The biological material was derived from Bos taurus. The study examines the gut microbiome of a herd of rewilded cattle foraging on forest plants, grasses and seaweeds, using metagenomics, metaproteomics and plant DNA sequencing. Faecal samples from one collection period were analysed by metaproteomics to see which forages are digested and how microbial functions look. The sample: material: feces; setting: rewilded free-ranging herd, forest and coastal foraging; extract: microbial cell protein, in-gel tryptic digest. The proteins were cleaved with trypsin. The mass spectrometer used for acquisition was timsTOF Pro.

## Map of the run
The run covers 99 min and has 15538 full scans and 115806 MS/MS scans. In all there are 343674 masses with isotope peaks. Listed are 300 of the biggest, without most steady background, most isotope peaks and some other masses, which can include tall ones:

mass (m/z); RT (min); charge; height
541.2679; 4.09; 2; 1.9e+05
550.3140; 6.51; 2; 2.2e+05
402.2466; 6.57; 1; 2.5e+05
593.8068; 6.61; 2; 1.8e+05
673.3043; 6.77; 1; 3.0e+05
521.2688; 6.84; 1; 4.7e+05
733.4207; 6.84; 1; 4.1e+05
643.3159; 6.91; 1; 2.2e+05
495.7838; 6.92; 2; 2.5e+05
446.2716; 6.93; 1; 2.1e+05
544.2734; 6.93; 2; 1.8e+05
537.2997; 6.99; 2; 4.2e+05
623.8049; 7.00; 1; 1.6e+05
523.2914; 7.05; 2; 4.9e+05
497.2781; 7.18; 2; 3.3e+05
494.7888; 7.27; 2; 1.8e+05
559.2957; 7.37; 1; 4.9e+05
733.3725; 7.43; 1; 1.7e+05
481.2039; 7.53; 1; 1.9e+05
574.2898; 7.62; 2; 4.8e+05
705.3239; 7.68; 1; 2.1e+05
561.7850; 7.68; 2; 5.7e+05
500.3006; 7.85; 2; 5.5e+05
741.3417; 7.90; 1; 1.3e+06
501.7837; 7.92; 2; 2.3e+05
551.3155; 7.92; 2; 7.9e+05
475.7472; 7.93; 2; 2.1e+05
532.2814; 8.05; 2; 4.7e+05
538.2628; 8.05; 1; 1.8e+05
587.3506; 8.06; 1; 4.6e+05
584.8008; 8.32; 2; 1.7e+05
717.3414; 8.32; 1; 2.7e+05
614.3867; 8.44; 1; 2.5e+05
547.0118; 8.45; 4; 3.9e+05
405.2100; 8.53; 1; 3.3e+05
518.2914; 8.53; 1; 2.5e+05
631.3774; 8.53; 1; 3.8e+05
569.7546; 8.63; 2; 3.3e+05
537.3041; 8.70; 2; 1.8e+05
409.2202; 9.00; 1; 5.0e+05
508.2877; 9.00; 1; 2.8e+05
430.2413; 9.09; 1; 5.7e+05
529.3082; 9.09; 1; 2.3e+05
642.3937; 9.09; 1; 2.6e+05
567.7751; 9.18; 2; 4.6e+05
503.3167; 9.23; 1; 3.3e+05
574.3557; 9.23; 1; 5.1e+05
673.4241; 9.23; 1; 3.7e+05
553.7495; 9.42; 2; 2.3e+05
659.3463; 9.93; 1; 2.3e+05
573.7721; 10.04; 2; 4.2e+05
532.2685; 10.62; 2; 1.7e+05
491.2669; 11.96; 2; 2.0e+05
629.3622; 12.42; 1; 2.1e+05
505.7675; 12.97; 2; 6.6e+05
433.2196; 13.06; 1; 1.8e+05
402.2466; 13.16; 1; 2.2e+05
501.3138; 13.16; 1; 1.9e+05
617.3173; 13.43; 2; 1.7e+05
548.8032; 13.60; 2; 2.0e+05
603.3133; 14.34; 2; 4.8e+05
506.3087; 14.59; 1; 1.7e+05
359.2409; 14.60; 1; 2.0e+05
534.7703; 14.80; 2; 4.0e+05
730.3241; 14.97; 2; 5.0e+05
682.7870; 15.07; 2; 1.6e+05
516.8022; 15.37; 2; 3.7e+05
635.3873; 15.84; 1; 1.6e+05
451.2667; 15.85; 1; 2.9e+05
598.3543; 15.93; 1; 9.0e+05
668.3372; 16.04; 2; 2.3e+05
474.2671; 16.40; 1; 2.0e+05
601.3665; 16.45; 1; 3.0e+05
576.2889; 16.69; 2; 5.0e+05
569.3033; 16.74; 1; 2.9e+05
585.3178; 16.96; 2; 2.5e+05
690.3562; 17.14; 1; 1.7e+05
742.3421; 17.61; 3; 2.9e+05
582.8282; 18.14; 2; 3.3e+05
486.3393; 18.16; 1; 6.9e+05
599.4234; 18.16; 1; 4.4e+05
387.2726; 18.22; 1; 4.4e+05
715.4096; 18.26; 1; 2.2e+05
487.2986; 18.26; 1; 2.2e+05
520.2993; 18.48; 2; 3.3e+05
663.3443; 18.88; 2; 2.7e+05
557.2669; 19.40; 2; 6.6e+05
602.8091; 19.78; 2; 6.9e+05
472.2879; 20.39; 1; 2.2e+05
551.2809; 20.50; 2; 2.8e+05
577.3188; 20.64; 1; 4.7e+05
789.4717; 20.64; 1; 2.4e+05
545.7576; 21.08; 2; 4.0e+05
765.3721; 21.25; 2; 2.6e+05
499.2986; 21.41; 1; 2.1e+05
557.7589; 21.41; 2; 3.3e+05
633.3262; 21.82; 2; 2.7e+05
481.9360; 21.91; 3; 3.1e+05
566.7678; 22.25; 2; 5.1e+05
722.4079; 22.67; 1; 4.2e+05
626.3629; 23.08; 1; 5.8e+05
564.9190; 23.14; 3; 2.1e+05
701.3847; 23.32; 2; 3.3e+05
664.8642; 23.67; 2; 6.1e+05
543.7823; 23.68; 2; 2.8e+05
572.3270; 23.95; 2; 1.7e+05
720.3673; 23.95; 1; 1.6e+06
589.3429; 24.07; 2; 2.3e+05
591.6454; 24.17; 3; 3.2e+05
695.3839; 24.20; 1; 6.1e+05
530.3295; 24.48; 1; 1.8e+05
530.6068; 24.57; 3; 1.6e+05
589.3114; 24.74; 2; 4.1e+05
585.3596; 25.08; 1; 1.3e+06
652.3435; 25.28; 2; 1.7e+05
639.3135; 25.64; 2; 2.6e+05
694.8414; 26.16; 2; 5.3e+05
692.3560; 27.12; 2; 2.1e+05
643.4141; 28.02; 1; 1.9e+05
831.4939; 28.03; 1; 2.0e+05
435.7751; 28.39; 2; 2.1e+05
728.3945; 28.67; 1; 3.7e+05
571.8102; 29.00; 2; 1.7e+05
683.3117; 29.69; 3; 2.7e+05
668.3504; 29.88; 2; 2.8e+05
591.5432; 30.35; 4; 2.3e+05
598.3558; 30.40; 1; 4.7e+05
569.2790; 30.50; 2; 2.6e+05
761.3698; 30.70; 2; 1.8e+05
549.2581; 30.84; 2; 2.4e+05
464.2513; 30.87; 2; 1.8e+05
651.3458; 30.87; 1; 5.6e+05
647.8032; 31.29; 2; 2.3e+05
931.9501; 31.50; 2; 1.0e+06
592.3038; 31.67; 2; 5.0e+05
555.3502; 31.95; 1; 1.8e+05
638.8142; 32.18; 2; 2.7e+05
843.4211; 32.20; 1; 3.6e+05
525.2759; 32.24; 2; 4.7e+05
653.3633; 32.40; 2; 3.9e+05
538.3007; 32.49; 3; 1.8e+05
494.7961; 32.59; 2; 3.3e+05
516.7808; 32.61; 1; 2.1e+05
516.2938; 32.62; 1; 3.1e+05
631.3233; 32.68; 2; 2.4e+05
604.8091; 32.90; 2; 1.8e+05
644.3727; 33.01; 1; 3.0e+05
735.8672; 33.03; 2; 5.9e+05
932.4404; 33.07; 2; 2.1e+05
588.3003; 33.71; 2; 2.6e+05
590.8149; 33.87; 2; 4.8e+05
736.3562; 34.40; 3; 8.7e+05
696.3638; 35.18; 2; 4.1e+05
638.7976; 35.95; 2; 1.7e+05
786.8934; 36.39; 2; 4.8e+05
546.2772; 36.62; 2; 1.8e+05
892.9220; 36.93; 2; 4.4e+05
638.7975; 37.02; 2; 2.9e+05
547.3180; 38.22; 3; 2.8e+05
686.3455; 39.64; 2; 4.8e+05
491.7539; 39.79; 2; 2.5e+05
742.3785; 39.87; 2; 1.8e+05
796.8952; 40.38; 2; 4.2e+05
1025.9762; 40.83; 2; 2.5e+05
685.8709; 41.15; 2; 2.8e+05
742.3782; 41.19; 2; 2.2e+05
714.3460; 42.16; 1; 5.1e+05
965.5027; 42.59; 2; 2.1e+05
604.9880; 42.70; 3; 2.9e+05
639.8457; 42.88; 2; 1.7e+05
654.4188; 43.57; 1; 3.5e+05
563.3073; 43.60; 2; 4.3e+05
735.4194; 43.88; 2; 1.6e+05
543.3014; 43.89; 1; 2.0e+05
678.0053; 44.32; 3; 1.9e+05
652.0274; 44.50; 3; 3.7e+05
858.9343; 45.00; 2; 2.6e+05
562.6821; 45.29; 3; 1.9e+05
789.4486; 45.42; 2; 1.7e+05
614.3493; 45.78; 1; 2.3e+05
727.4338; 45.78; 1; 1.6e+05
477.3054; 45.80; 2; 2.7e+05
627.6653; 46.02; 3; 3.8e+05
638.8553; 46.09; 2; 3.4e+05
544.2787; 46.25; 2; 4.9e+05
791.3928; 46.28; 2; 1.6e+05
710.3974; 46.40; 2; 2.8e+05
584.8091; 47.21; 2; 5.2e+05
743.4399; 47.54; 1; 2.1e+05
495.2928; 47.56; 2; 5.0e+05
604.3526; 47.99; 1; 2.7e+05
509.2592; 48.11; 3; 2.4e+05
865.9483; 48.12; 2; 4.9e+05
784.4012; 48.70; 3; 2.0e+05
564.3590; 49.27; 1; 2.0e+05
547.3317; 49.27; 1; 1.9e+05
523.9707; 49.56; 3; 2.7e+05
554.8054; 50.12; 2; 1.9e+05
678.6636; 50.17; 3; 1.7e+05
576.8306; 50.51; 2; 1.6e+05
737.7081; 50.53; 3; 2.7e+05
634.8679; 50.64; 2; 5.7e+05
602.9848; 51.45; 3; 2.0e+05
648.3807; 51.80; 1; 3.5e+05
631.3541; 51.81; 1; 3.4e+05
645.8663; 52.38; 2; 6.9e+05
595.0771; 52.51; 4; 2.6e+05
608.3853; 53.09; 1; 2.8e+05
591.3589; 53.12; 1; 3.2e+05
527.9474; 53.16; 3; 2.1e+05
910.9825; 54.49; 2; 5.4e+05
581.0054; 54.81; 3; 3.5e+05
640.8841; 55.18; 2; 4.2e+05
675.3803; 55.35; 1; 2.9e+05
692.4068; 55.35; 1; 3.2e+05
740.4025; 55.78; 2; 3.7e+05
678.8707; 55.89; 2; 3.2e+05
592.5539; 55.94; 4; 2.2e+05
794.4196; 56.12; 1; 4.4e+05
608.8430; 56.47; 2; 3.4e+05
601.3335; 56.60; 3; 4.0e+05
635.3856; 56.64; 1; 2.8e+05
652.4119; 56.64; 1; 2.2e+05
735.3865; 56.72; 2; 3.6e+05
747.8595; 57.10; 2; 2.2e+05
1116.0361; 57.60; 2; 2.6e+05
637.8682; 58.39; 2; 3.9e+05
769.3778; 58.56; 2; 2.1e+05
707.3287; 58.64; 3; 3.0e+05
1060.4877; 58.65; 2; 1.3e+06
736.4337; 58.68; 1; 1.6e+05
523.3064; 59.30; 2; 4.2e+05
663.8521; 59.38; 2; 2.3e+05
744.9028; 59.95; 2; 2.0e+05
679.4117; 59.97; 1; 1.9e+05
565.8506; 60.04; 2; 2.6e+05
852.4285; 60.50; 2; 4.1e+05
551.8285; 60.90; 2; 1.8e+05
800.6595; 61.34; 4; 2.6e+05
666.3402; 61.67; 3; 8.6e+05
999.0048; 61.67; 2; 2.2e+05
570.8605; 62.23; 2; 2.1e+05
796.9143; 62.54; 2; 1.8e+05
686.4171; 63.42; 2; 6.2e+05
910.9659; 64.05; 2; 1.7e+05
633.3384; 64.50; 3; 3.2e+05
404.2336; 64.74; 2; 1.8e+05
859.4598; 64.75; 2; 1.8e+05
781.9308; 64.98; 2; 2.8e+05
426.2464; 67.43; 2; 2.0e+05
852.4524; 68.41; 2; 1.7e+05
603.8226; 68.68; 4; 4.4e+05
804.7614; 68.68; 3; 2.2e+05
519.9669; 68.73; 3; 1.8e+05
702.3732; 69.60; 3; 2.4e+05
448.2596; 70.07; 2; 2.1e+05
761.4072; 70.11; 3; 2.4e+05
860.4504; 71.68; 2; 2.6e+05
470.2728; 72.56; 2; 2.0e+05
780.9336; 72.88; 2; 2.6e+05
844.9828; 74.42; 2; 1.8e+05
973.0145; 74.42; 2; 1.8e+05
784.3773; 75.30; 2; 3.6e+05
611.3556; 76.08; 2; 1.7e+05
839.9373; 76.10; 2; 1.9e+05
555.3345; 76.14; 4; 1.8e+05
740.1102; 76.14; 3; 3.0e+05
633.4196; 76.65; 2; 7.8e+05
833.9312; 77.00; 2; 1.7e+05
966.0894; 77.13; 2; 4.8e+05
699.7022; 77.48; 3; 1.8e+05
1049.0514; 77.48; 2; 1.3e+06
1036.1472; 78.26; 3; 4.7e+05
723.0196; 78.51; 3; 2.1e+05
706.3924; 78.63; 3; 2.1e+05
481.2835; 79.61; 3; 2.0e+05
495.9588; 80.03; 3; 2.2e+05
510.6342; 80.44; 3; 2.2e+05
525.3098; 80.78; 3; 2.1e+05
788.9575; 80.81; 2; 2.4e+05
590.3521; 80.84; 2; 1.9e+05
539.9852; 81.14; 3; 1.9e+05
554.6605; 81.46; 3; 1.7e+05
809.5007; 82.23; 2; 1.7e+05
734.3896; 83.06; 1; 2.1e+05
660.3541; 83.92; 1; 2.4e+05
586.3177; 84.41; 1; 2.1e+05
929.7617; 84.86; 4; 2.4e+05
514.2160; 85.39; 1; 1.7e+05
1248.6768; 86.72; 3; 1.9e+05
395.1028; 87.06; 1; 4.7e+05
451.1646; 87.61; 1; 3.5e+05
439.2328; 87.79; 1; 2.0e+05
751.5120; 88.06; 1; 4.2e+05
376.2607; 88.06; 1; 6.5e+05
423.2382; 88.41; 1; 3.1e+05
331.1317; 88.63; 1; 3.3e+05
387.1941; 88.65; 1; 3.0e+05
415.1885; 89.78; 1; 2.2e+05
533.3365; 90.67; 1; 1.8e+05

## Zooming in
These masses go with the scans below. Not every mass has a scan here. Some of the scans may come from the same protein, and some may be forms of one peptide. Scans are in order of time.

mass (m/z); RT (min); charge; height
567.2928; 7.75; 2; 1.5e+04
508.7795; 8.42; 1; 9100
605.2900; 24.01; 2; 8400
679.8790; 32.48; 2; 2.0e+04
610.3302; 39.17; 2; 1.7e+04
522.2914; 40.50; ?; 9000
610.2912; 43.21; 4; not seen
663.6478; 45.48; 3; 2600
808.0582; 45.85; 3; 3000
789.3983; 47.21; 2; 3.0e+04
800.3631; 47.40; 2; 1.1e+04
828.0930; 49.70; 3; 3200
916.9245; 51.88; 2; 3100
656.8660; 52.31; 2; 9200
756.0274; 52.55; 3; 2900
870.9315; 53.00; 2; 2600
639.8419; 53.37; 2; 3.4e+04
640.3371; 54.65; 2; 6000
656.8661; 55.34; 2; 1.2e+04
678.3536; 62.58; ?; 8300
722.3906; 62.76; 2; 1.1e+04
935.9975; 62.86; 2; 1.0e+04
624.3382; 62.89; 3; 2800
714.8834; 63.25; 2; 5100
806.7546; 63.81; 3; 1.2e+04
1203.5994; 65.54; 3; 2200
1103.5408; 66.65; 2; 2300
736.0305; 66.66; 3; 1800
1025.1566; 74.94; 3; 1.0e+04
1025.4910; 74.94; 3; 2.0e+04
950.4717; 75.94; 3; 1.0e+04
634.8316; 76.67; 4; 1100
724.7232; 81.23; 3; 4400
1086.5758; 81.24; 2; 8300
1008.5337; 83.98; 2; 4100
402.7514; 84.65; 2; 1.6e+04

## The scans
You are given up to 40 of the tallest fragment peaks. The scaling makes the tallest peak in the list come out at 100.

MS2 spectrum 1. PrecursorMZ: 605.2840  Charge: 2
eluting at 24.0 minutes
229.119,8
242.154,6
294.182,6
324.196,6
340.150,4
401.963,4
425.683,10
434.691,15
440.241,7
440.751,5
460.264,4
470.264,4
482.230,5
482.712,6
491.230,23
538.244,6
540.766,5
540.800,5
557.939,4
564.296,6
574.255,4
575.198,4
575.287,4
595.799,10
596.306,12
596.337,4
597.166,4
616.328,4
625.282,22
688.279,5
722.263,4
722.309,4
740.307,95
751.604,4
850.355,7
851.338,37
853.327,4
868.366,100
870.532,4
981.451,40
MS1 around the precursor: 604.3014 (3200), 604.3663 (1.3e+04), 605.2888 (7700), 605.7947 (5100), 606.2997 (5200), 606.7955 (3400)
Peak assignments:
229.119	b2
294.182	y2
324.196	b3-H2O
425.683	y7-H2O++
434.691	y7++
470.264	b4
482.230	y8-H2O++
482.712	y8-NH3++
491.230	y8++
538.244	y4
540.766	y9++
625.282	y5
722.309	y6-H2O
740.307	y6
850.355	y7-H2O
851.338	y7-NH3
868.366	y7
981.451	y8
Ranking:
- EVIQDSEDFK | very high, 99%
Source protein: Calcium-activated chloride channel regulator 1 (CLCA1, F1MGZ5)

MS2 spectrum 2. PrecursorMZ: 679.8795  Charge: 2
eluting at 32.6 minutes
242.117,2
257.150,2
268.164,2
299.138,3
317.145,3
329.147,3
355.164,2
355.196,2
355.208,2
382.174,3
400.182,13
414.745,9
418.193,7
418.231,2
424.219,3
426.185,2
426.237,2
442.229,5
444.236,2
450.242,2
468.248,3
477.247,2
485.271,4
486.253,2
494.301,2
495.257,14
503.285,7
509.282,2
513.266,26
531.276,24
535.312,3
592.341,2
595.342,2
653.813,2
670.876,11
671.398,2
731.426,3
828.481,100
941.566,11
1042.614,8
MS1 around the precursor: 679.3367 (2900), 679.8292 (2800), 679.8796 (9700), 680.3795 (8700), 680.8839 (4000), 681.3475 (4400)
Peak assignments:
299.138	b4-H2O
317.145	b4
400.182	b5-H2O
414.745	y8++
418.193	b5
494.301	PPVTV internal
503.285	a6
513.266	b6-H2O
531.276	b6
535.312	y5
595.342	PPVTVT internal
670.876	prec-H2O++
731.426	y7
828.481	y8
941.566	y9
1042.614	y10
Ranking:
- ASSATLPPVTVTSK | high, 90%
Source protein: Calcium-activated chloride channel regulator 1 (CLCA1, F1MGZ5)

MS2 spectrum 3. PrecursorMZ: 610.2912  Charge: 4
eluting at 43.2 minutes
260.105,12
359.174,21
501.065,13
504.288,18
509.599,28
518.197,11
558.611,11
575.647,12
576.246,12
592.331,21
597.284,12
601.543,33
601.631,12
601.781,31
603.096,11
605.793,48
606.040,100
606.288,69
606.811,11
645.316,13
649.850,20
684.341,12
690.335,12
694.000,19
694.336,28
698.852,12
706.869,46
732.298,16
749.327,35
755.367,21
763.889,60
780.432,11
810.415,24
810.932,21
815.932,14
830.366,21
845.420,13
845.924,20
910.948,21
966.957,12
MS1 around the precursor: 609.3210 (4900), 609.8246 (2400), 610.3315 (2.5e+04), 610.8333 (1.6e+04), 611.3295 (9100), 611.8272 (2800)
Peak assignments:
260.105	b2
359.174	b3
504.288	y4
509.599	y12+++
592.331	y9++
605.793	prec-H2O++++
606.040	prec-NH3++++
606.288	prec-NH3++++ isotope
649.850	y10++
694.000	y16+++
694.336	y16+++ isotope
706.869	y11++
732.298	b6-NH3
749.327	b6
755.367	y12-NH3++
763.889	y12++
780.432	y6
845.420	y13++
845.924	y13++ isotope
966.957	y15++
Ranking:
- W(ox)GVFNEYNNDQKFYLSNKR | moderate, 75%
Source protein: Calcium-activated chloride channel regulator 1 (CLCA1, F1MGZ5), if the peptide is right

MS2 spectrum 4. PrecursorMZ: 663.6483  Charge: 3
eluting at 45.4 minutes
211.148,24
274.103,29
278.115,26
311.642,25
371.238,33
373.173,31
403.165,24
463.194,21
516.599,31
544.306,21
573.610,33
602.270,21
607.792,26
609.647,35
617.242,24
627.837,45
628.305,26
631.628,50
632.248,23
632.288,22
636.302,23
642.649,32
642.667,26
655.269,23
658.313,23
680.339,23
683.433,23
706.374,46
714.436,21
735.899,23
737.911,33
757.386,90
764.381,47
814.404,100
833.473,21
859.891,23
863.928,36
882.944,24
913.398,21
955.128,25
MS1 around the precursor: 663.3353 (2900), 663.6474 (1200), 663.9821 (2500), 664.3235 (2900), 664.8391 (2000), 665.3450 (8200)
Peak assignments:
463.194	b4
706.374	y12++
814.404	y14++
863.928	y15++
Ranking:
- DM(ox)VTDASPYLFEATEKR | high, 90%
Source protein: Calcium-activated chloride channel regulator 1 (CLCA1, F1MGZ5)

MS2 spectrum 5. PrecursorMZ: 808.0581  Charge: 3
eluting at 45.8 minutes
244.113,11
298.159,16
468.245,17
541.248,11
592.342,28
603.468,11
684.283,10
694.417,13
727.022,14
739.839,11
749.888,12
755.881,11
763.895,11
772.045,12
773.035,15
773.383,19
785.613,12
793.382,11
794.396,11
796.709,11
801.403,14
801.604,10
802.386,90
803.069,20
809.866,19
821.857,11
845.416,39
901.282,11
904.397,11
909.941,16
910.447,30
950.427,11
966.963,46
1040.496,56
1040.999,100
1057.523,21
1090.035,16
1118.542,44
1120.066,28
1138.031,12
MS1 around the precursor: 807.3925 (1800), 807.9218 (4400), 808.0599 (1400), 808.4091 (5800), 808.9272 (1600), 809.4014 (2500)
Peak assignments:
244.113	b2
592.342	y9++
727.022	y17+++
763.895	y12++
802.386	prec-NH3+++
821.857	b13++
845.416	y13++
909.941	y14++
910.447	y14++ isotope
966.963	y15++
1040.496	y16++
1040.999	y16++ isotope
1090.035	y17++
1118.542	y18++
Ranking:
- WGVFNEYNNDQKFYLSNKR | very high, 99%
Source protein: Calcium-activated chloride channel regulator 1 (CLCA1, F1MGZ5)

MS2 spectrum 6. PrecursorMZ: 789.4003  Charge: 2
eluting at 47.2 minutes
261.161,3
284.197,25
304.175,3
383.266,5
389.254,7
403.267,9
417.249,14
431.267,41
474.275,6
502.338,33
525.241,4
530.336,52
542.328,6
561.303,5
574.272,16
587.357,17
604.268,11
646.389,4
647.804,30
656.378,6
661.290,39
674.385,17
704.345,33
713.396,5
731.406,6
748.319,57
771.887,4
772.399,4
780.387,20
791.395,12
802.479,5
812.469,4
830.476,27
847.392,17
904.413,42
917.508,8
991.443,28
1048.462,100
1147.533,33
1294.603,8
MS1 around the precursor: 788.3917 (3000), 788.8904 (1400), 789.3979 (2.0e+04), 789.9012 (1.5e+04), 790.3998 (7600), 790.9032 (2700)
Peak assignments:
261.161	LF internal
284.197	b3
403.267	a4
417.249	LFVG internal
431.267	b4
502.338	a5
530.336	b5
574.272	y13++
587.357	b6
604.268	y6
646.389	a7
647.804	y14++
656.378	b7-H2O
661.290	y7
674.385	b7
704.345	y15++
713.396	b8-H2O
731.406	b8
748.319	y8
780.387	prec-H2O++
802.479	a9
812.469	b9-H2O
830.476	b9
847.392	y9
904.413	y10
917.508	b10
991.443	y11
1048.462	y12
1147.533	y13
1294.603	y14
Ranking:
- GILFVGSGVSGGEDGAR | very high, 99%
Source protein: 6-phosphogluconate dehydrogenase, decarboxylating (PGD, A0A3S5ZPM3)

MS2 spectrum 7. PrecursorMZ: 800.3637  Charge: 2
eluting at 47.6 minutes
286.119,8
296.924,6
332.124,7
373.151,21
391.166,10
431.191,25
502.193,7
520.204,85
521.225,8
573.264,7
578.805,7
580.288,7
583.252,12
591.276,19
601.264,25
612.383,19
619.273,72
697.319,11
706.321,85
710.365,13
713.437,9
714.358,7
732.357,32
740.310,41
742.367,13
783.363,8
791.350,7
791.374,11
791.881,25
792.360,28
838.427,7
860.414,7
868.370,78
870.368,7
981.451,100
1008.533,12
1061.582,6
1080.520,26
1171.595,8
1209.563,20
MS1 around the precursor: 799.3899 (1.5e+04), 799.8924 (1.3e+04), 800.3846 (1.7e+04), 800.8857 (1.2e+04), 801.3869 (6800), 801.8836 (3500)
Against scan 1, the neutral mass is about 390.16 Da heavier. Recurring here: scan 1's y6, y7 and y8. Shifted by that mass: scan 1's b2 to 619.273 (b5 here), b4 to 860.414 (b7 here).
Peak assignments:
332.124	W(ox)E internal
373.151	b3-H2O
431.191	W(ox)EV internal
502.193	b4-H2O
520.204	b4
521.225	y4-NH3
591.276	a5
601.264	b5-H2O
619.273	b5
697.319	y11-H2O++
706.321	y11++
732.357	b6
740.310	y6
791.350	prec-H2O++
860.414	b7
868.370	y7
981.451	y8
1080.520	y9
1209.563	y10
Ranking:
- STW(ox)EVIQDSEDFK | high, 90%
Source protein: Calcium-activated chloride channel regulator 1 (CLCA1, F1MGZ5)

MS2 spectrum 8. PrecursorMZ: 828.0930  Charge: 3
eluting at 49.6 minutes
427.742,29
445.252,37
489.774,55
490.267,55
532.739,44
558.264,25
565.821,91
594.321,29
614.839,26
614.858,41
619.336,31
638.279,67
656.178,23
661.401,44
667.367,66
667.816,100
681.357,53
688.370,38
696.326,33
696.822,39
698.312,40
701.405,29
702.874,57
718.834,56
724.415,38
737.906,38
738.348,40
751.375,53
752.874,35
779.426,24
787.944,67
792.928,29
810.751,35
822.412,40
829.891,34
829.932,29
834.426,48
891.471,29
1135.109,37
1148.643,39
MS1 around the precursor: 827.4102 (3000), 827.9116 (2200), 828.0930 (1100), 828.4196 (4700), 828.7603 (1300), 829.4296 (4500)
Peak assignments:
445.252	b9-H2O++
489.774	b10++
565.821	b12-H2O++
614.839	b13-NH3++
638.279	y5
667.816	y12++
696.326	y13++
696.822	y13++ isotope
737.906	b16++
751.375	y6
752.874	y14++
792.928	b17-H2O++
822.412	prec-NH3+++
1148.643	b12
Ranking:
- QSGAIIHTVALGPSAAQELEQM(ox)SK | high, 90%
Source protein: Calcium-activated chloride channel regulator 1 (CLCA1, F1MGZ5)

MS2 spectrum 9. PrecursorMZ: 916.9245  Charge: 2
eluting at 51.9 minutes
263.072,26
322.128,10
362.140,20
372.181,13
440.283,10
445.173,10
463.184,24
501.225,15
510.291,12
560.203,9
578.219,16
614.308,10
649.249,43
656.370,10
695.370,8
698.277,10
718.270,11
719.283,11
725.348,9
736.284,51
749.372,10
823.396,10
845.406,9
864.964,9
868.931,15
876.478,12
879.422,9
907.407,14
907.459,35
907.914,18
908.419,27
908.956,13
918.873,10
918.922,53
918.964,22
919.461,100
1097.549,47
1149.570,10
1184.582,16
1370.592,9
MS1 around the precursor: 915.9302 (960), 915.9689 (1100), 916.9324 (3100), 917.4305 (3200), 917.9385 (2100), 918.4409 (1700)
Peak assignments:
263.072	b2
362.140	b3
445.173	b4-H2O
463.184	b4
560.203	b5-H2O
578.219	b5
649.249	b6
718.270	b7-H2O
736.284	b7
907.914	prec-H2O++
908.419	prec-NH3++
1097.549	y9
1184.582	y10
Ranking:
- DM(ox)VTDASPYLFEATEK | high, 90%
Source protein: Calcium-activated chloride channel regulator 1 (CLCA1, F1MGZ5)

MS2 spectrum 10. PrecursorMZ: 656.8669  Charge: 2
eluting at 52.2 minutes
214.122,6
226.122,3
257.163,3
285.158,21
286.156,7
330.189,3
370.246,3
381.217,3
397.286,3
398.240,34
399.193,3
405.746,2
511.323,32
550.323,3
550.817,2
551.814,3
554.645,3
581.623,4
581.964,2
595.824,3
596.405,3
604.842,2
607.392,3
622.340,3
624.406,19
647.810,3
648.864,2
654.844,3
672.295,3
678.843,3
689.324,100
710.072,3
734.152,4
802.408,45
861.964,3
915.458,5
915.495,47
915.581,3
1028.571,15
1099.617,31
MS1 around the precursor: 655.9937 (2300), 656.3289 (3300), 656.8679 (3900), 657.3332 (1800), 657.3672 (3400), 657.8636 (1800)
Peak assignments:
214.122	b2
257.163	a3
285.158	b3
370.246	a4
381.217	b4-NH3
398.240	b4
511.323	b5
624.406	b6
672.295	y5-NH3
689.324	y5
802.408	y6
915.495	y7
1028.571	y8
1099.617	y9
Ranking:
- NVAILIPENW(ox)K | moderate, 70%
- NVAILIP(ox)ENWK | very low, 5%
Same sequence; the site is what is uncertain.
Source protein: Calcium-activated chloride channel regulator 1 (CLCA1, F1MGZ5), if the peptide is right

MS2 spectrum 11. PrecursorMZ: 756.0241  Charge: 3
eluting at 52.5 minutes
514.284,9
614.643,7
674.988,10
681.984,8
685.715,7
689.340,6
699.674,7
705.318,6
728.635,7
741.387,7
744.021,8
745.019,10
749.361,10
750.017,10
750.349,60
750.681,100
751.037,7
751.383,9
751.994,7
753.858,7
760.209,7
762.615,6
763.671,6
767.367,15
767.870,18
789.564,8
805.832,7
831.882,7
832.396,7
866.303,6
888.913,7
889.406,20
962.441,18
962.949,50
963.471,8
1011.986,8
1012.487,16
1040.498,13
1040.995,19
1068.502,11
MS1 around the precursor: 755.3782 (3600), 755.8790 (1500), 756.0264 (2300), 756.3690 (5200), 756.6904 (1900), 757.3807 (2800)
Against scan 5, this peptide measures about 156.10 Da lighter. Shifted by that mass, divided by the ion's charge: that scan's y9++ to 514.284 (y8++ here), y13++ to 767.367 (y12++ here), y14++ to 831.882 (y13++ here), y15++ to 888.913 (y14++ here), y16++ to 962.441 (y15++ here).
Peak assignments:
514.284	y8++
674.988	y16+++
750.017	prec-H2O+++
750.349	prec-NH3+++
750.681	prec-NH3+++ isotope
767.367	y12++
767.870	y12++ isotope
831.882	y13++
888.913	y14++
962.441	y15++
1011.986	y16++
1012.487	y16++ isotope
1040.498	y17++
1040.995	y17++ isotope
Ranking:
- WGVFNEYNNDQKFYLSNK | high, 90%
Source protein: Calcium-activated chloride channel regulator 1 (CLCA1, F1MGZ5)

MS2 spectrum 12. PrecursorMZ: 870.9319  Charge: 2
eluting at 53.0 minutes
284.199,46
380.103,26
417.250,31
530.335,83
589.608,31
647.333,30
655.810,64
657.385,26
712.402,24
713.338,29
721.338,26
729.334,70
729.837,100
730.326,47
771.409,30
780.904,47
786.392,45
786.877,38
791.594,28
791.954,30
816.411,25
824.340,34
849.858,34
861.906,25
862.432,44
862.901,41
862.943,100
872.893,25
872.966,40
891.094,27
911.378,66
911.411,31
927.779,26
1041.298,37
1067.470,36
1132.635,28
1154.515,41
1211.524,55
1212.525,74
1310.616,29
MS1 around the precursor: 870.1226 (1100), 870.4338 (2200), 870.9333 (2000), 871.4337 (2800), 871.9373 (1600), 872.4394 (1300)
Relative to scan 6, this peptide measures about 163.06 Da heavier. The peaks in common include scan 6's b3 and b5. Moved by the same mass: scan 6's y7 to 824.340 (y8 here), y8 to 911.378 (y9 here), y10 to 1067.470 (y11 here), y11 to 1154.515 (y12 here), y12 to 1211.524 (y13 here).
Peak assignments:
284.199	b3
417.250	LFVG internal
530.335	b5
655.810	y14++
729.334	y15++
729.837	y15++ isotope
824.340	y8
862.432	prec-NH3++
911.378	y9
1067.470	y11
1154.515	y12
1211.524	y13
1212.525	y13 isotope
1310.616	y14
Ranking:
- GILFVGSGVSGGEDGARY | high, 90%
Source protein: 6-phosphogluconate dehydrogenase, decarboxylating (PGD, A0A3S5ZPM3)

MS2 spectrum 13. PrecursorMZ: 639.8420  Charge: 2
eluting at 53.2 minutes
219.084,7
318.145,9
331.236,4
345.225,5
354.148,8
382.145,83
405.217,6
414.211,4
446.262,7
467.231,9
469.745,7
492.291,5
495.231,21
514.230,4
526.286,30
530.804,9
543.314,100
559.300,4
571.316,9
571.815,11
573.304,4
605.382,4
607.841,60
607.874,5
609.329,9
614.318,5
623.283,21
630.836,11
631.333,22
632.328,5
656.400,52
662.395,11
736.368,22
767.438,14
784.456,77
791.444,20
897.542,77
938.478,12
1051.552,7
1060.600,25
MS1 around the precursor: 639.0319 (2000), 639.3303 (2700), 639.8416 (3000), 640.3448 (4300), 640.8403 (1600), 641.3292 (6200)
Peak assignments:
219.084	b2
318.145	b3-CH4SO
331.236	y3
354.148	a3
382.145	b3
446.262	y4
467.231	a4
495.231	b4
526.286	y5-NH3
530.804	y9++
543.314	y5
607.841	prec-CH4SO++
623.283	b5
630.836	prec-H2O++
631.333	prec-NH3++
656.400	y6
736.368	b6
767.438	y7-NH3
784.456	y7
897.542	y8
1060.600	y9
Ranking:
- M(ox)AYLQIPDIAK | very high, 99%
Source protein: Calcium-activated chloride channel regulator 1 (CLCA1, F1MGZ5)

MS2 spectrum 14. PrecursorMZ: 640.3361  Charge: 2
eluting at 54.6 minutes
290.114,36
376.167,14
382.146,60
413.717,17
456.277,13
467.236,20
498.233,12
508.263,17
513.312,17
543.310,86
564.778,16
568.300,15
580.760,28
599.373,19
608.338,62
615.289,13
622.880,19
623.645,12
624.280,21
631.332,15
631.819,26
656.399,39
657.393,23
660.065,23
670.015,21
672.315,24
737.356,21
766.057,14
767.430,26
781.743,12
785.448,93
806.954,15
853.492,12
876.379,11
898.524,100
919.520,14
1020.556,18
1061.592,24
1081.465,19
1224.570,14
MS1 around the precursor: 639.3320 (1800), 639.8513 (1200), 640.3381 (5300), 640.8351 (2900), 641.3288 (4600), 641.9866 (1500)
Compared with scan 13, the neutral mass is about 0.99 Da heavier. Shared peaks include scan 13's b3, y5 and y6. Shifted by that mass: that scan's b5 to 624.280, b6 to 737.356, y7 to 785.448, y8 to 898.524, y9 to 1061.592.
Peak assignments:
382.146	b3
543.310	y5
608.338	prec-CH4SO++
624.280	b5
631.332	prec-H2O++
631.819	prec-NH3++
656.399	y6
737.356	b6
767.430	y7-H2O
785.448	y7
898.524	y8
1061.592	y9
Ranking:
- M(ox)AYLQ(deam)IPDIAK | very high, 99%
Source protein: Calcium-activated chloride channel regulator 1 (CLCA1, F1MGZ5)

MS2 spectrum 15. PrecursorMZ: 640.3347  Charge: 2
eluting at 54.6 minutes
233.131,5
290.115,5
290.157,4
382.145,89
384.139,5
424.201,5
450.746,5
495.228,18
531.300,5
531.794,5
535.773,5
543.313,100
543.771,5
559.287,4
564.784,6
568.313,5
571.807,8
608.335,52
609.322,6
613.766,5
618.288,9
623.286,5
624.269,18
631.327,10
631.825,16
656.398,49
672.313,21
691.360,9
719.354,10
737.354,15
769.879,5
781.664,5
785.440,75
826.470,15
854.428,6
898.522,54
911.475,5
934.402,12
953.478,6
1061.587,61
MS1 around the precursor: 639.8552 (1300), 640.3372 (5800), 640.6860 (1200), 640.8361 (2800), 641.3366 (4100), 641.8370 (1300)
Same precursor as scan 14 and at about the same time. The peaks in common include scan 14's b3, b5, b6, y5, y6, y7, y8 and y9.
Peak assignments:
382.145	b3
495.228	b4
531.300	y9++
543.313	y5
608.335	prec-CH4SO++
624.269	b5
631.327	prec-H2O++
631.825	prec-NH3++
656.398	y6
737.354	b6
785.440	y7
898.522	y8
1061.587	y9
Ranking:
- M(ox)AYLQ(deam)IPDIAK | very high, 99%
Source protein: Calcium-activated chloride channel regulator 1 (CLCA1, F1MGZ5)

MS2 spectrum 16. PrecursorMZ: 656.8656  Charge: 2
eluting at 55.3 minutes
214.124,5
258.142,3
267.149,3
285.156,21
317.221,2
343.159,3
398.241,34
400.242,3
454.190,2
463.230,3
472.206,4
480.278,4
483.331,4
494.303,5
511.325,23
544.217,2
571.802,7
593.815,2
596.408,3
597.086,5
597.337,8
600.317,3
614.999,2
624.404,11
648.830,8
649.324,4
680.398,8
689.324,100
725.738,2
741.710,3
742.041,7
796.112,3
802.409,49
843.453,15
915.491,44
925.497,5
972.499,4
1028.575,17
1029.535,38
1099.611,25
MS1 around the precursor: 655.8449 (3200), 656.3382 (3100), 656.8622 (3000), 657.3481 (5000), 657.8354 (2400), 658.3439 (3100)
Peak assignments:
267.149	b3-H2O
285.156	b3
398.241	b4
463.230	y3
483.331	a5
494.303	b5-NH3
511.325	b5
596.408	a6
624.404	b6
689.324	y5
802.409	y6
915.491	y7
1028.575	y8
1099.611	y9
Ranking:
- NVAILIPENW(ox)K | moderate, 70%
Source protein: Calcium-activated chloride channel regulator 1 (CLCA1, F1MGZ5), if the peptide is right

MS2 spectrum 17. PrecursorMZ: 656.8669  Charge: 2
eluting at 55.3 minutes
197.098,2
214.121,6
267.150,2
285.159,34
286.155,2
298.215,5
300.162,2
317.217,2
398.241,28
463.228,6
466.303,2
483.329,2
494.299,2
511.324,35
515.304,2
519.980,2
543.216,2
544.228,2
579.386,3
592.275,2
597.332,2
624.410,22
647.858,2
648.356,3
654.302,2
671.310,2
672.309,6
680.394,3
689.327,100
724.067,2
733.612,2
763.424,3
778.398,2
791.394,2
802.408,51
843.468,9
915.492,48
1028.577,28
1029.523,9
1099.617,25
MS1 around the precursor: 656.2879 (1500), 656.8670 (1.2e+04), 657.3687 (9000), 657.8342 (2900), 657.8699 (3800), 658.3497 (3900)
Peak assignments:
214.121	b2
267.150	b3-H2O
285.159	b3
298.215	AIL internal
398.241	b4
463.228	y3
483.329	a5
494.299	b5-NH3
511.324	b5
592.275	y4
624.410	b6
647.858	prec-H2O++
648.356	prec-NH3++
671.310	y5-H2O
672.309	y5-NH3
689.327	y5
802.408	y6
915.492	y7
1028.577	y8
1099.617	y9
Ranking:
- NVAILIPENW(ox)K | moderate, 75%
Source protein: Calcium-activated chloride channel regulator 1 (CLCA1, F1MGZ5), if the peptide is right

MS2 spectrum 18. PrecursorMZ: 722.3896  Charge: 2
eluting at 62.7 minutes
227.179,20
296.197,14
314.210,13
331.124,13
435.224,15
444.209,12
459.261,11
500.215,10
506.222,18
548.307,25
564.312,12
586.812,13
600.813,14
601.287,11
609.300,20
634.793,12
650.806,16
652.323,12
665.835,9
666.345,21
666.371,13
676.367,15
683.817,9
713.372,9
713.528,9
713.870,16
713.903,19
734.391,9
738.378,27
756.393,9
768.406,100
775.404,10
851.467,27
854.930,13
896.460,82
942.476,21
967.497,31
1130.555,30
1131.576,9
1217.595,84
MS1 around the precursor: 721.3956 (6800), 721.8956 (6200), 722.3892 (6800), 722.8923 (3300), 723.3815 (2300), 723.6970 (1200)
Peak assignments:
227.179	b2
296.197	b3-H2O
314.210	b3
435.224	ISYA internal
459.261	b4-H2O
548.307	b5
564.312	y4
609.300	y10++
665.835	y11++
676.367	b6
713.372	prec-H2O++
713.870	prec-NH3++
768.406	y6
896.460	y7
967.497	y8
1130.555	y9
1217.595	y10
Ranking:
- IISYAQGFM(diox)LLR | high, 85%
Source protein: 6-phosphogluconate dehydrogenase, decarboxylating (PGD, A0A3S5ZPM3)

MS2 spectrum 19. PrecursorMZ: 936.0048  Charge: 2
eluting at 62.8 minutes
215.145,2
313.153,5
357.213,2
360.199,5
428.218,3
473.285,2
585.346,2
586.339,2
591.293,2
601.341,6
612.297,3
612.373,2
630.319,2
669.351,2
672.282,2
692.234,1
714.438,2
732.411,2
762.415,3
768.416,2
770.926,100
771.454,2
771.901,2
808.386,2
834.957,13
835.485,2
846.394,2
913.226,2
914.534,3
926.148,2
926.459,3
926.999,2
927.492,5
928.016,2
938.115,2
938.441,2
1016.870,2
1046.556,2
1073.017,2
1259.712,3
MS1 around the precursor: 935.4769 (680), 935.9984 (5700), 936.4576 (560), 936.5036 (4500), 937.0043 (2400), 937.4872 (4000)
Peak assignments:
313.153	b3-H2O
360.199	y3
428.218	b4
473.285	y4
601.341	y5
612.297	b6
762.415	y14-NH3++
770.926	y14++
834.957	y15++
914.534	y8
926.999	prec-H2O++
927.492	prec-NH3++
1259.712	y11
Ranking:
- TTQPPSPTFSLLQIGQR | very high, 99%
Source protein: Calcium-activated chloride channel regulator 1 (CLCA1, F1MGZ5)

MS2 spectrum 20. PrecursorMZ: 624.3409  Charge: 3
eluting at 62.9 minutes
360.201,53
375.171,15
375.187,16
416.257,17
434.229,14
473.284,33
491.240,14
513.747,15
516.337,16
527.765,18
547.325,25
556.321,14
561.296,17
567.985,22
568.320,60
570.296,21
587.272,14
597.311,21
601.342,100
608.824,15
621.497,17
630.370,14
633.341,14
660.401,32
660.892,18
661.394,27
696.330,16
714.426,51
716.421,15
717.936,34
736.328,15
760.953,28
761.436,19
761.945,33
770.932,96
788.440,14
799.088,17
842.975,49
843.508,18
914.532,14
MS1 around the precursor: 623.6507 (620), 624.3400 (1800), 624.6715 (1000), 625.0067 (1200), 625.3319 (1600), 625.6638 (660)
The same neutral mass as scan 19, in a different charge state and at about the same time. Recurring here: that scan's y3, y4, y5, y8 and y14++.
Peak assignments:
360.201	y3
473.284	y4
601.342	y5
630.370	y11++
714.426	y6
770.932	y14++
914.532	y8
Ranking:
- TTQPPSPTFSLLQIGQR | high, 90%
Source protein: Calcium-activated chloride channel regulator 1 (CLCA1, F1MGZ5)

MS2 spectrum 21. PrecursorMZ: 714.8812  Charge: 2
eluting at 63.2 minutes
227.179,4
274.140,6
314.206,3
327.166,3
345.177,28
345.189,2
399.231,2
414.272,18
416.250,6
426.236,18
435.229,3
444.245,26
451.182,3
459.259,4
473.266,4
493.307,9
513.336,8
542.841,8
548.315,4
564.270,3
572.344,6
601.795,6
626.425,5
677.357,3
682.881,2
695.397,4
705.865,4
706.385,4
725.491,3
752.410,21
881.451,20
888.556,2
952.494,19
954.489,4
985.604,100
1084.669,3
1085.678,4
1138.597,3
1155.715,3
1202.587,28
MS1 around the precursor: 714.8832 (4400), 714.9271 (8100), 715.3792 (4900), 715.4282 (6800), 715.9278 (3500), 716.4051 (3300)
Compared with scan 18, this peptide measures about 15.02 Da lighter. Shared peaks include that scan's b2, b3 and b5. Shifted by that mass, divided by the ion's charge: scan 18's y8 to 952.494, y10 to 1202.587, y10++ to 601.795.
Peak assignments:
227.179	b2
314.206	b3
435.229	ISYA internal
451.182	SYAQ(deam) internal
459.259	b4-H2O
548.315	b5
601.795	y10++
677.357	b6
682.881	prec-CH4SO++
695.397	y5
705.865	prec-H2O++
752.410	y6
881.451	b8
952.494	y8
1138.597	y10-CH4SO
1202.587	y10
Ranking:
- IISYAQ(deam)GFM(ox)LLR | very high, 99%
Source protein: 6-phosphogluconate dehydrogenase, decarboxylating (PGD, A0A3S5ZPM3)

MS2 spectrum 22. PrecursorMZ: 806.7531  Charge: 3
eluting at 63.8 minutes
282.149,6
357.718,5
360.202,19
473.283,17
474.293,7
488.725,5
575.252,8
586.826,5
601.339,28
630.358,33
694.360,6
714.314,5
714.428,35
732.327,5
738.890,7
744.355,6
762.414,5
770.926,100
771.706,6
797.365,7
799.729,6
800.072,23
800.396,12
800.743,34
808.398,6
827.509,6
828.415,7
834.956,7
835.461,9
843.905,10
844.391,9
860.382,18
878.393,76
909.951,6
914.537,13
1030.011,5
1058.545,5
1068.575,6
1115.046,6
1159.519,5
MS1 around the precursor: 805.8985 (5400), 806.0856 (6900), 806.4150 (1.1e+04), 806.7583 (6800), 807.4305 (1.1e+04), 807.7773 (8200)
Against scan 20, this peptide measures about 547.24 Da heavier. The peaks in common include scan 20's y3, y4, y5, y6, y8, y11++ and y14++.
Peak assignments:
357.718	y6++
360.202	y3
473.283	y4
575.252	PM(ox)TTQ internal
601.339	y5
630.358	y11++
714.428	y6
732.327	b7-H2O
762.414	y14-NH3++
770.926	y14++
800.743	prec-H2O+++
827.509	y7
834.956	y15++
835.461	y15++ isotope
860.382	b8-H2O
878.393	b8
914.537	y8
1159.519	b11
Ranking:
- TTTPM(ox)TTQPPSPTFSLLQIGQR | high, 90%
Source protein: Calcium-activated chloride channel regulator 1 (CLCA1, F1MGZ5)

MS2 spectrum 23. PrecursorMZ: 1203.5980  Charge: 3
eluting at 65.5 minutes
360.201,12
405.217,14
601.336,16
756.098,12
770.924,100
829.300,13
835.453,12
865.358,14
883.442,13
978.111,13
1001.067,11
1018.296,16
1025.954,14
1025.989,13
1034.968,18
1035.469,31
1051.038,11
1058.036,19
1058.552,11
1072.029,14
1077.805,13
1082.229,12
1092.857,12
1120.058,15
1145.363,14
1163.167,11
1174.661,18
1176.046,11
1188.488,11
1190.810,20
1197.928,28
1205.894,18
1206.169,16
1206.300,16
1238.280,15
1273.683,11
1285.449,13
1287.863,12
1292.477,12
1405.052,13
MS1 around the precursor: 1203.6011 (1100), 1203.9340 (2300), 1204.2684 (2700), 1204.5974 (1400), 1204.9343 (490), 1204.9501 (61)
Compared with scan 22, this peptide measures about 1190.53 Da heavier. Recurring here: that scan's y3, y5 and y14++.
Peak assignments:
360.201	y3
601.336	y5
770.924	y14++
1025.954	b18-H2O++
1034.968	b18++
1035.469	b18++ isotope
1058.036	y19++
1197.928	prec-NH3+++
1273.683	y23++
Ranking:
- EVIQDSEDFKTTTPM(ox)TTQPPSPTFSLLQIGQR | low, 55%
Source protein: Calcium-activated chloride channel regulator 1 (CLCA1, F1MGZ5), if the peptide is right

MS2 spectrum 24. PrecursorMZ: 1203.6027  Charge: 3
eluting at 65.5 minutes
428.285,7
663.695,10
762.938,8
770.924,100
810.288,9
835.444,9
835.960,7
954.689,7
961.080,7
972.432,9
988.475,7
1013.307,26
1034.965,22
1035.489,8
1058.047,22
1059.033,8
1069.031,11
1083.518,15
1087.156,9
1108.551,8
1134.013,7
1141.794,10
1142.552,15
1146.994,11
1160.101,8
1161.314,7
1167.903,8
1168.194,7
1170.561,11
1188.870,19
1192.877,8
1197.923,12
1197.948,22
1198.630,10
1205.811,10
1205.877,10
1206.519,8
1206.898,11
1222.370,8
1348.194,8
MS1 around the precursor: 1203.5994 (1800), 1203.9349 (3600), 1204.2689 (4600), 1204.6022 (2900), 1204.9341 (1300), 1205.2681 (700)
Peak assignments:
770.924	y14++
1034.965	b18++
1058.047	y19++
1108.551	y20++
1197.923	prec-NH3+++
Ranking:
- EVIQDSEDFKTTTPM(ox)TTQPPSPTFSLLQIGQR | low, 55%
Source protein: Calcium-activated chloride channel regulator 1 (CLCA1, F1MGZ5), if the peptide is right

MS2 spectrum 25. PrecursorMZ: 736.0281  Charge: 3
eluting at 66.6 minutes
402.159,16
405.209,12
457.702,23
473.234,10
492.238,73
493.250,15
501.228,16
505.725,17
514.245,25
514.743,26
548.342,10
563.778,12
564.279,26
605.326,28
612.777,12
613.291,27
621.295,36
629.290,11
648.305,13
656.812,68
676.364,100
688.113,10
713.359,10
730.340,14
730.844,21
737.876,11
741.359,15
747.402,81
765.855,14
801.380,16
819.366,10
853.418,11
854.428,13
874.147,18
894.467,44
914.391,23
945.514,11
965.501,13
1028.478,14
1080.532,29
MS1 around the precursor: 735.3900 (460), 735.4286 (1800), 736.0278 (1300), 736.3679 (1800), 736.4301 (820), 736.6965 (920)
Peak assignments:
402.159	b4
405.209	y4
473.234	a5
492.238	y5
501.228	b5
605.326	y6
629.290	b6
676.364	y7
730.340	prec-NH3+++
747.402	y8
853.418	y17++
894.467	y9
914.391	b9
965.501	y10
1080.532	y11
Ranking:
- ASDQVQNNGLVDAFAALSSGNK | very high, 99%
Source protein: Calcium-activated chloride channel regulator 1 (CLCA1, F1MGZ5)

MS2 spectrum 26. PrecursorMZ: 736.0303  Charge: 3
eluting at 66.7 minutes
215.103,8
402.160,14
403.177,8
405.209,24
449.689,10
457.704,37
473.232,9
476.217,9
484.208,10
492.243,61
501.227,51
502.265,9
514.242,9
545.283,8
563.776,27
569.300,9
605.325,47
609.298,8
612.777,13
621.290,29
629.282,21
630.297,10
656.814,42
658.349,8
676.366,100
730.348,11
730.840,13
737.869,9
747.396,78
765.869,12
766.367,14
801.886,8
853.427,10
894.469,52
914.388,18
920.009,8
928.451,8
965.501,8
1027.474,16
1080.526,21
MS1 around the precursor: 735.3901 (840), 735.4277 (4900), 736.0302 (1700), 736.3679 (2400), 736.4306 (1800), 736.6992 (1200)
Same precursor as scan 25 and at about the same time. Recurring here: that scan's y5, y6, y7, y8, y9, y10, y11 and y17++.
Peak assignments:
215.103	VD internal
402.160	b4
405.209	y4
473.232	a5
484.208	b5-NH3
492.243	y5
501.227	b5
605.325	y6
629.282	b6
658.349	y7-H2O
676.366	y7
730.348	prec-NH3+++
747.396	y8
853.427	y17++
894.469	y9
914.388	b9
965.501	y10
1027.474	b10
1080.526	y11
Ranking:
- ASDQVQNNGLVDAFAALSSGNK | very high, 99%
Source protein: Calcium-activated chloride channel regulator 1 (CLCA1, F1MGZ5)

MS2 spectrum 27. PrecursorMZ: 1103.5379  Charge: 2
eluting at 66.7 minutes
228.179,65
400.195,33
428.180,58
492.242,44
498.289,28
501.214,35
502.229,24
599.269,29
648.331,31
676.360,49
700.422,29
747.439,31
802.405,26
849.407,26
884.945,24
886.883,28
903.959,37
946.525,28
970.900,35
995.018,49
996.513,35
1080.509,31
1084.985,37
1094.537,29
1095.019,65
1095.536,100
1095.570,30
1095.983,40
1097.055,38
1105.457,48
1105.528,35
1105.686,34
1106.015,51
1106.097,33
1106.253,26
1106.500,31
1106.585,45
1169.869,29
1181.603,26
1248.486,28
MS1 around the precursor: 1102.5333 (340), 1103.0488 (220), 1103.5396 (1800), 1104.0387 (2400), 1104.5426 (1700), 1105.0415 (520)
Peak assignments:
492.242	y5
676.360	y7
1094.537	prec-H2O++
1095.019	prec-NH3++
Ranking:
- ASDQVQNNGLVDAFAALSSGNK | low, 60%
Source protein: Calcium-activated chloride channel regulator 1 (CLCA1, F1MGZ5), if the peptide is right

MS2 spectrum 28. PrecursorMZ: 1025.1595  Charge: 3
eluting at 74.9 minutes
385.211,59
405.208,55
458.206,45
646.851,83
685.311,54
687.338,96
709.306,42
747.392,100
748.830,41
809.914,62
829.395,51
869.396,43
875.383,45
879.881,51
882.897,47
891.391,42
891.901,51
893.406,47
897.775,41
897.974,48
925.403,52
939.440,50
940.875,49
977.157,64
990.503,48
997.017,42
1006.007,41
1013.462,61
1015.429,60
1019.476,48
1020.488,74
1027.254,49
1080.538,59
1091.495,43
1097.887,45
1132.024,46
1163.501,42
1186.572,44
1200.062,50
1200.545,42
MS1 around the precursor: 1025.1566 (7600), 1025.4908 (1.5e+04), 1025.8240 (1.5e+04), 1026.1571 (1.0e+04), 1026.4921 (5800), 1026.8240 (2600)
Relative to scan 26, this peptide measures about 867.39 Da heavier. The peaks in common include that scan's y4, y8 and y11.
Peak assignments:
385.211	GLVD internal
405.208	y4
458.206	b5-H2O
646.851	y13++
747.392	y8
939.440	b9
1019.476	prec-NH3+++
1080.538	y11
Ranking:
- M(ox)TGGLQTYASDQVQNNGLVDAFAALSSGNK | low, 60%
Source protein: Calcium-activated chloride channel regulator 1 (CLCA1, F1MGZ5), if the peptide is right

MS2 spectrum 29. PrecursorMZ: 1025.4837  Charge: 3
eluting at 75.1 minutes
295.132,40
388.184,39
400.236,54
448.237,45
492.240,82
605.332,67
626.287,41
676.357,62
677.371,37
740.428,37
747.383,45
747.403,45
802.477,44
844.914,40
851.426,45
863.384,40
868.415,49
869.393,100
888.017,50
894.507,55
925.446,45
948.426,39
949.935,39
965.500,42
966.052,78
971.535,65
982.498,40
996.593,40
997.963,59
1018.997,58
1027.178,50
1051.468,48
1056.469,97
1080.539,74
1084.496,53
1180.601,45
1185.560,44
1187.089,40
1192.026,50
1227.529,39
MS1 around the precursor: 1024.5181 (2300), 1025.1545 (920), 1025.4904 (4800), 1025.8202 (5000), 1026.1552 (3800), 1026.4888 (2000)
Peak assignments:
388.184	y4-NH3
492.240	y5
605.332	y6
676.357	y7
747.403	y8
844.914	y17-H2O++
965.500	y10
1080.539	y11
1185.560	y23++
Ranking:
- M(ox)TGGLQTYASDQVQNN(deam)GLVDAFAALSSGNK | very low, 30%
- M(ox)TGGLQTYASDQVQ(deam)NNGLVDAFAALSSGNK | very low, 10%
- M(ox)TGGLQTYASDQ(deam)VQNNGLVDAFAALSSGNK | very low, 10%
- M(ox)TGGLQTYASDQVQN(deam)NGLVDAFAALSSGNK | very low, 5%
Same sequence; the site is what is uncertain.
Source protein: Calcium-activated chloride channel regulator 1 (CLCA1, F1MGZ5), if the peptide is right

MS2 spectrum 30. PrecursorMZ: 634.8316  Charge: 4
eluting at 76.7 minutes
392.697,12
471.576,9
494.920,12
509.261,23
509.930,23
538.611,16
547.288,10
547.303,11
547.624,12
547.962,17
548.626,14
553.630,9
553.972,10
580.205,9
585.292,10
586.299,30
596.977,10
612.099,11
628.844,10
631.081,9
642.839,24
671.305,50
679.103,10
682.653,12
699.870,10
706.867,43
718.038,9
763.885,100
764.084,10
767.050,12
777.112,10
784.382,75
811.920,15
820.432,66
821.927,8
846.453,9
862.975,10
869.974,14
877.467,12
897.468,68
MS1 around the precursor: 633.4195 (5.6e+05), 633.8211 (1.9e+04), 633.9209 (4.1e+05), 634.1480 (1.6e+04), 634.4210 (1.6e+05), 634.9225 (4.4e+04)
Peak assignments: -
Ranking: not identified

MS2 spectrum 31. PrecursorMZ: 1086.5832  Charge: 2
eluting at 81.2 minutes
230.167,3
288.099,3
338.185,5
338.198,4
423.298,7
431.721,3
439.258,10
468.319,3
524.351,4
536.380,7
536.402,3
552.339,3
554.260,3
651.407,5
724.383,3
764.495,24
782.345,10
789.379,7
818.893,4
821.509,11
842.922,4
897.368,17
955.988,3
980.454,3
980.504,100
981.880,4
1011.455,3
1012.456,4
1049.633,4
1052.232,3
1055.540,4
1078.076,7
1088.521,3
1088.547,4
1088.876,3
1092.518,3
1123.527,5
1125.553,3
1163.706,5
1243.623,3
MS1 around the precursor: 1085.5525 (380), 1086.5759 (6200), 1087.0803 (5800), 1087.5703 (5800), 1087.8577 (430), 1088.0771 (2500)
Peak assignments:
338.185	y2
423.298	b4
439.258	PLLD internal
536.380	b5
552.339	PLLDI internal
554.260	y4
651.407	b6
764.495	b7
782.345	y7
818.893	y15++
821.509	b8
897.368	y8
980.504	y18++
1049.633	b10
1078.076	prec-NH3++
1123.527	y10
Ranking:
- LVPLLDIGDIIIDGGNSEYR | very high, 99%
Source protein: 6-phosphogluconate dehydrogenase, decarboxylating (PGD, A0A3S5ZPM3)

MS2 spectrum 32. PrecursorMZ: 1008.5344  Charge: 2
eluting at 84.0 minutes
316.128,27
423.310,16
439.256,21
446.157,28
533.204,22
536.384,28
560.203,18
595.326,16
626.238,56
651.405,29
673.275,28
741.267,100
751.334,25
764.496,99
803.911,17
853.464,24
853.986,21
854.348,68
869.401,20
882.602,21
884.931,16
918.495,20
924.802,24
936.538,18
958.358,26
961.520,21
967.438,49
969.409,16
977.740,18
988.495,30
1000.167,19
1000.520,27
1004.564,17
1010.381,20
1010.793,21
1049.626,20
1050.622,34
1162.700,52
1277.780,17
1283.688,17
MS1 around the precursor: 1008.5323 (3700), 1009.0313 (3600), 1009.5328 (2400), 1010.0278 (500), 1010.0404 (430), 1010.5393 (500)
Against scan 31, this peptide measures about 156.10 Da lighter. Recurring here: scan 31's b5, b6, b7 and b10. Moved by the same mass: that scan's y7 to 626.238 (y6 here), y8 to 741.267 (y7 here), y10 to 967.438 (y9 here).
Peak assignments:
439.256	PLLD internal
536.384	b5
626.238	y6
651.405	b6
741.267	y7
764.496	b7
854.348	y8
936.538	b9
967.438	y9
1049.626	b10
1162.700	b11
Ranking:
- LVPLLDIGDIIIDGGNSEY | high, 90%
Source protein: 6-phosphogluconate dehydrogenase, decarboxylating (PGD, A0A3S5ZPM3)

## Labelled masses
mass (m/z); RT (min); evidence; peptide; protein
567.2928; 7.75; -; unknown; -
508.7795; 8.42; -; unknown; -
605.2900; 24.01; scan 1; EVIQDSEDFK; CLCA1
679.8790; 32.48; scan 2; ASSATLPPVTVTSK; CLCA1
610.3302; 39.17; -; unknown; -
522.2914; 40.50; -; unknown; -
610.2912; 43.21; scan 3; W(ox)GVFNEYNNDQKFYLSNKR (uncertain); CLCA1, if the peptide is right
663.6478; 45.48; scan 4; DM(ox)VTDASPYLFEATEKR; CLCA1
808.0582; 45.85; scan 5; WGVFNEYNNDQKFYLSNKR; CLCA1
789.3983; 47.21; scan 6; GILFVGSGVSGGEDGAR; PGD
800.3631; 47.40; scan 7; STW(ox)EVIQDSEDFK; CLCA1
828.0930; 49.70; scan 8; QSGAIIHTVALGPSAAQELEQM(ox)SK; CLCA1
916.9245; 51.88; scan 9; DM(ox)VTDASPYLFEATEK; CLCA1
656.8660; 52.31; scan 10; NVAILIPENW(ox)K (uncertain); CLCA1, if the peptide is right
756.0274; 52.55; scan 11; WGVFNEYNNDQKFYLSNK; CLCA1
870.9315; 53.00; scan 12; GILFVGSGVSGGEDGARY; PGD
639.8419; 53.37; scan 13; M(ox)AYLQIPDIAK; CLCA1
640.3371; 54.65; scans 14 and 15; M(ox)AYLQ(deam)IPDIAK; CLCA1
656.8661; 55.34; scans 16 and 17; NVAILIPENW(ox)K (uncertain); CLCA1, if the peptide is right
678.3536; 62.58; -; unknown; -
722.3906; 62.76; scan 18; IISYAQGFM(diox)LLR; PGD
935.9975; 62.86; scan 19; TTQPPSPTFSLLQIGQR; CLCA1
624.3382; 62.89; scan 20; TTQPPSPTFSLLQIGQR; CLCA1
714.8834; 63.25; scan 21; IISYAQ(deam)GFM(ox)LLR; PGD
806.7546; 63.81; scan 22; TTTPM(ox)TTQPPSPTFSLLQIGQR; CLCA1
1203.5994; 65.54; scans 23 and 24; EVIQDSEDFKTTTPM(ox)TTQPPSPTFSLLQIGQR (uncertain); CLCA1, if the peptide is right
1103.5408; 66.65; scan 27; ASDQVQNNGLVDAFAALSSGNK (uncertain); CLCA1, if the peptide is right
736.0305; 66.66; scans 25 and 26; ASDQVQNNGLVDAFAALSSGNK; CLCA1
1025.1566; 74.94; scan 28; M(ox)TGGLQTYASDQVQNNGLVDAFAALSSGNK (uncertain); CLCA1, if the peptide is right
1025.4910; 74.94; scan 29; M(ox)TGGLQTYASDQVQNN(deam)GLVDAFAALSSGNK (only a guess); CLCA1, if the peptide is right
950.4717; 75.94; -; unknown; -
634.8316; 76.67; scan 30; unknown; -
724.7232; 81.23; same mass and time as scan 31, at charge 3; LVPLLDIGDIIIDGGNSEYR; PGD
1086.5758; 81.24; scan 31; LVPLLDIGDIIIDGGNSEYR; PGD
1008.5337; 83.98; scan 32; LVPLLDIGDIIIDGGNSEY; PGD
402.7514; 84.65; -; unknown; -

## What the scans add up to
- Scans 1, 2, 4, 5, 7, 8, 9, 11, 13, 14, 15, 19, 20, 22, 25 and 26: 12 peptides of Calcium-activated chloride channel regulator 1 (CLCA1, F1MGZ5). These scans cover residues 55-71, 163-181, 271-305, 427-450, 459-480, 550-560 and 583-596 of its 909 residues. Scans 3, 10, 16, 17, 23, 24, 27, 28 and 29 may belong here too.
- Scans 6, 12, 18, 21, 31 and 32: 5 peptides of 6-phosphogluconate dehydrogenase, decarboxylating (PGD, A0A3S5ZPM3). These scans cover residues 164-183, 196-213 and 408-419 of its 559 residues.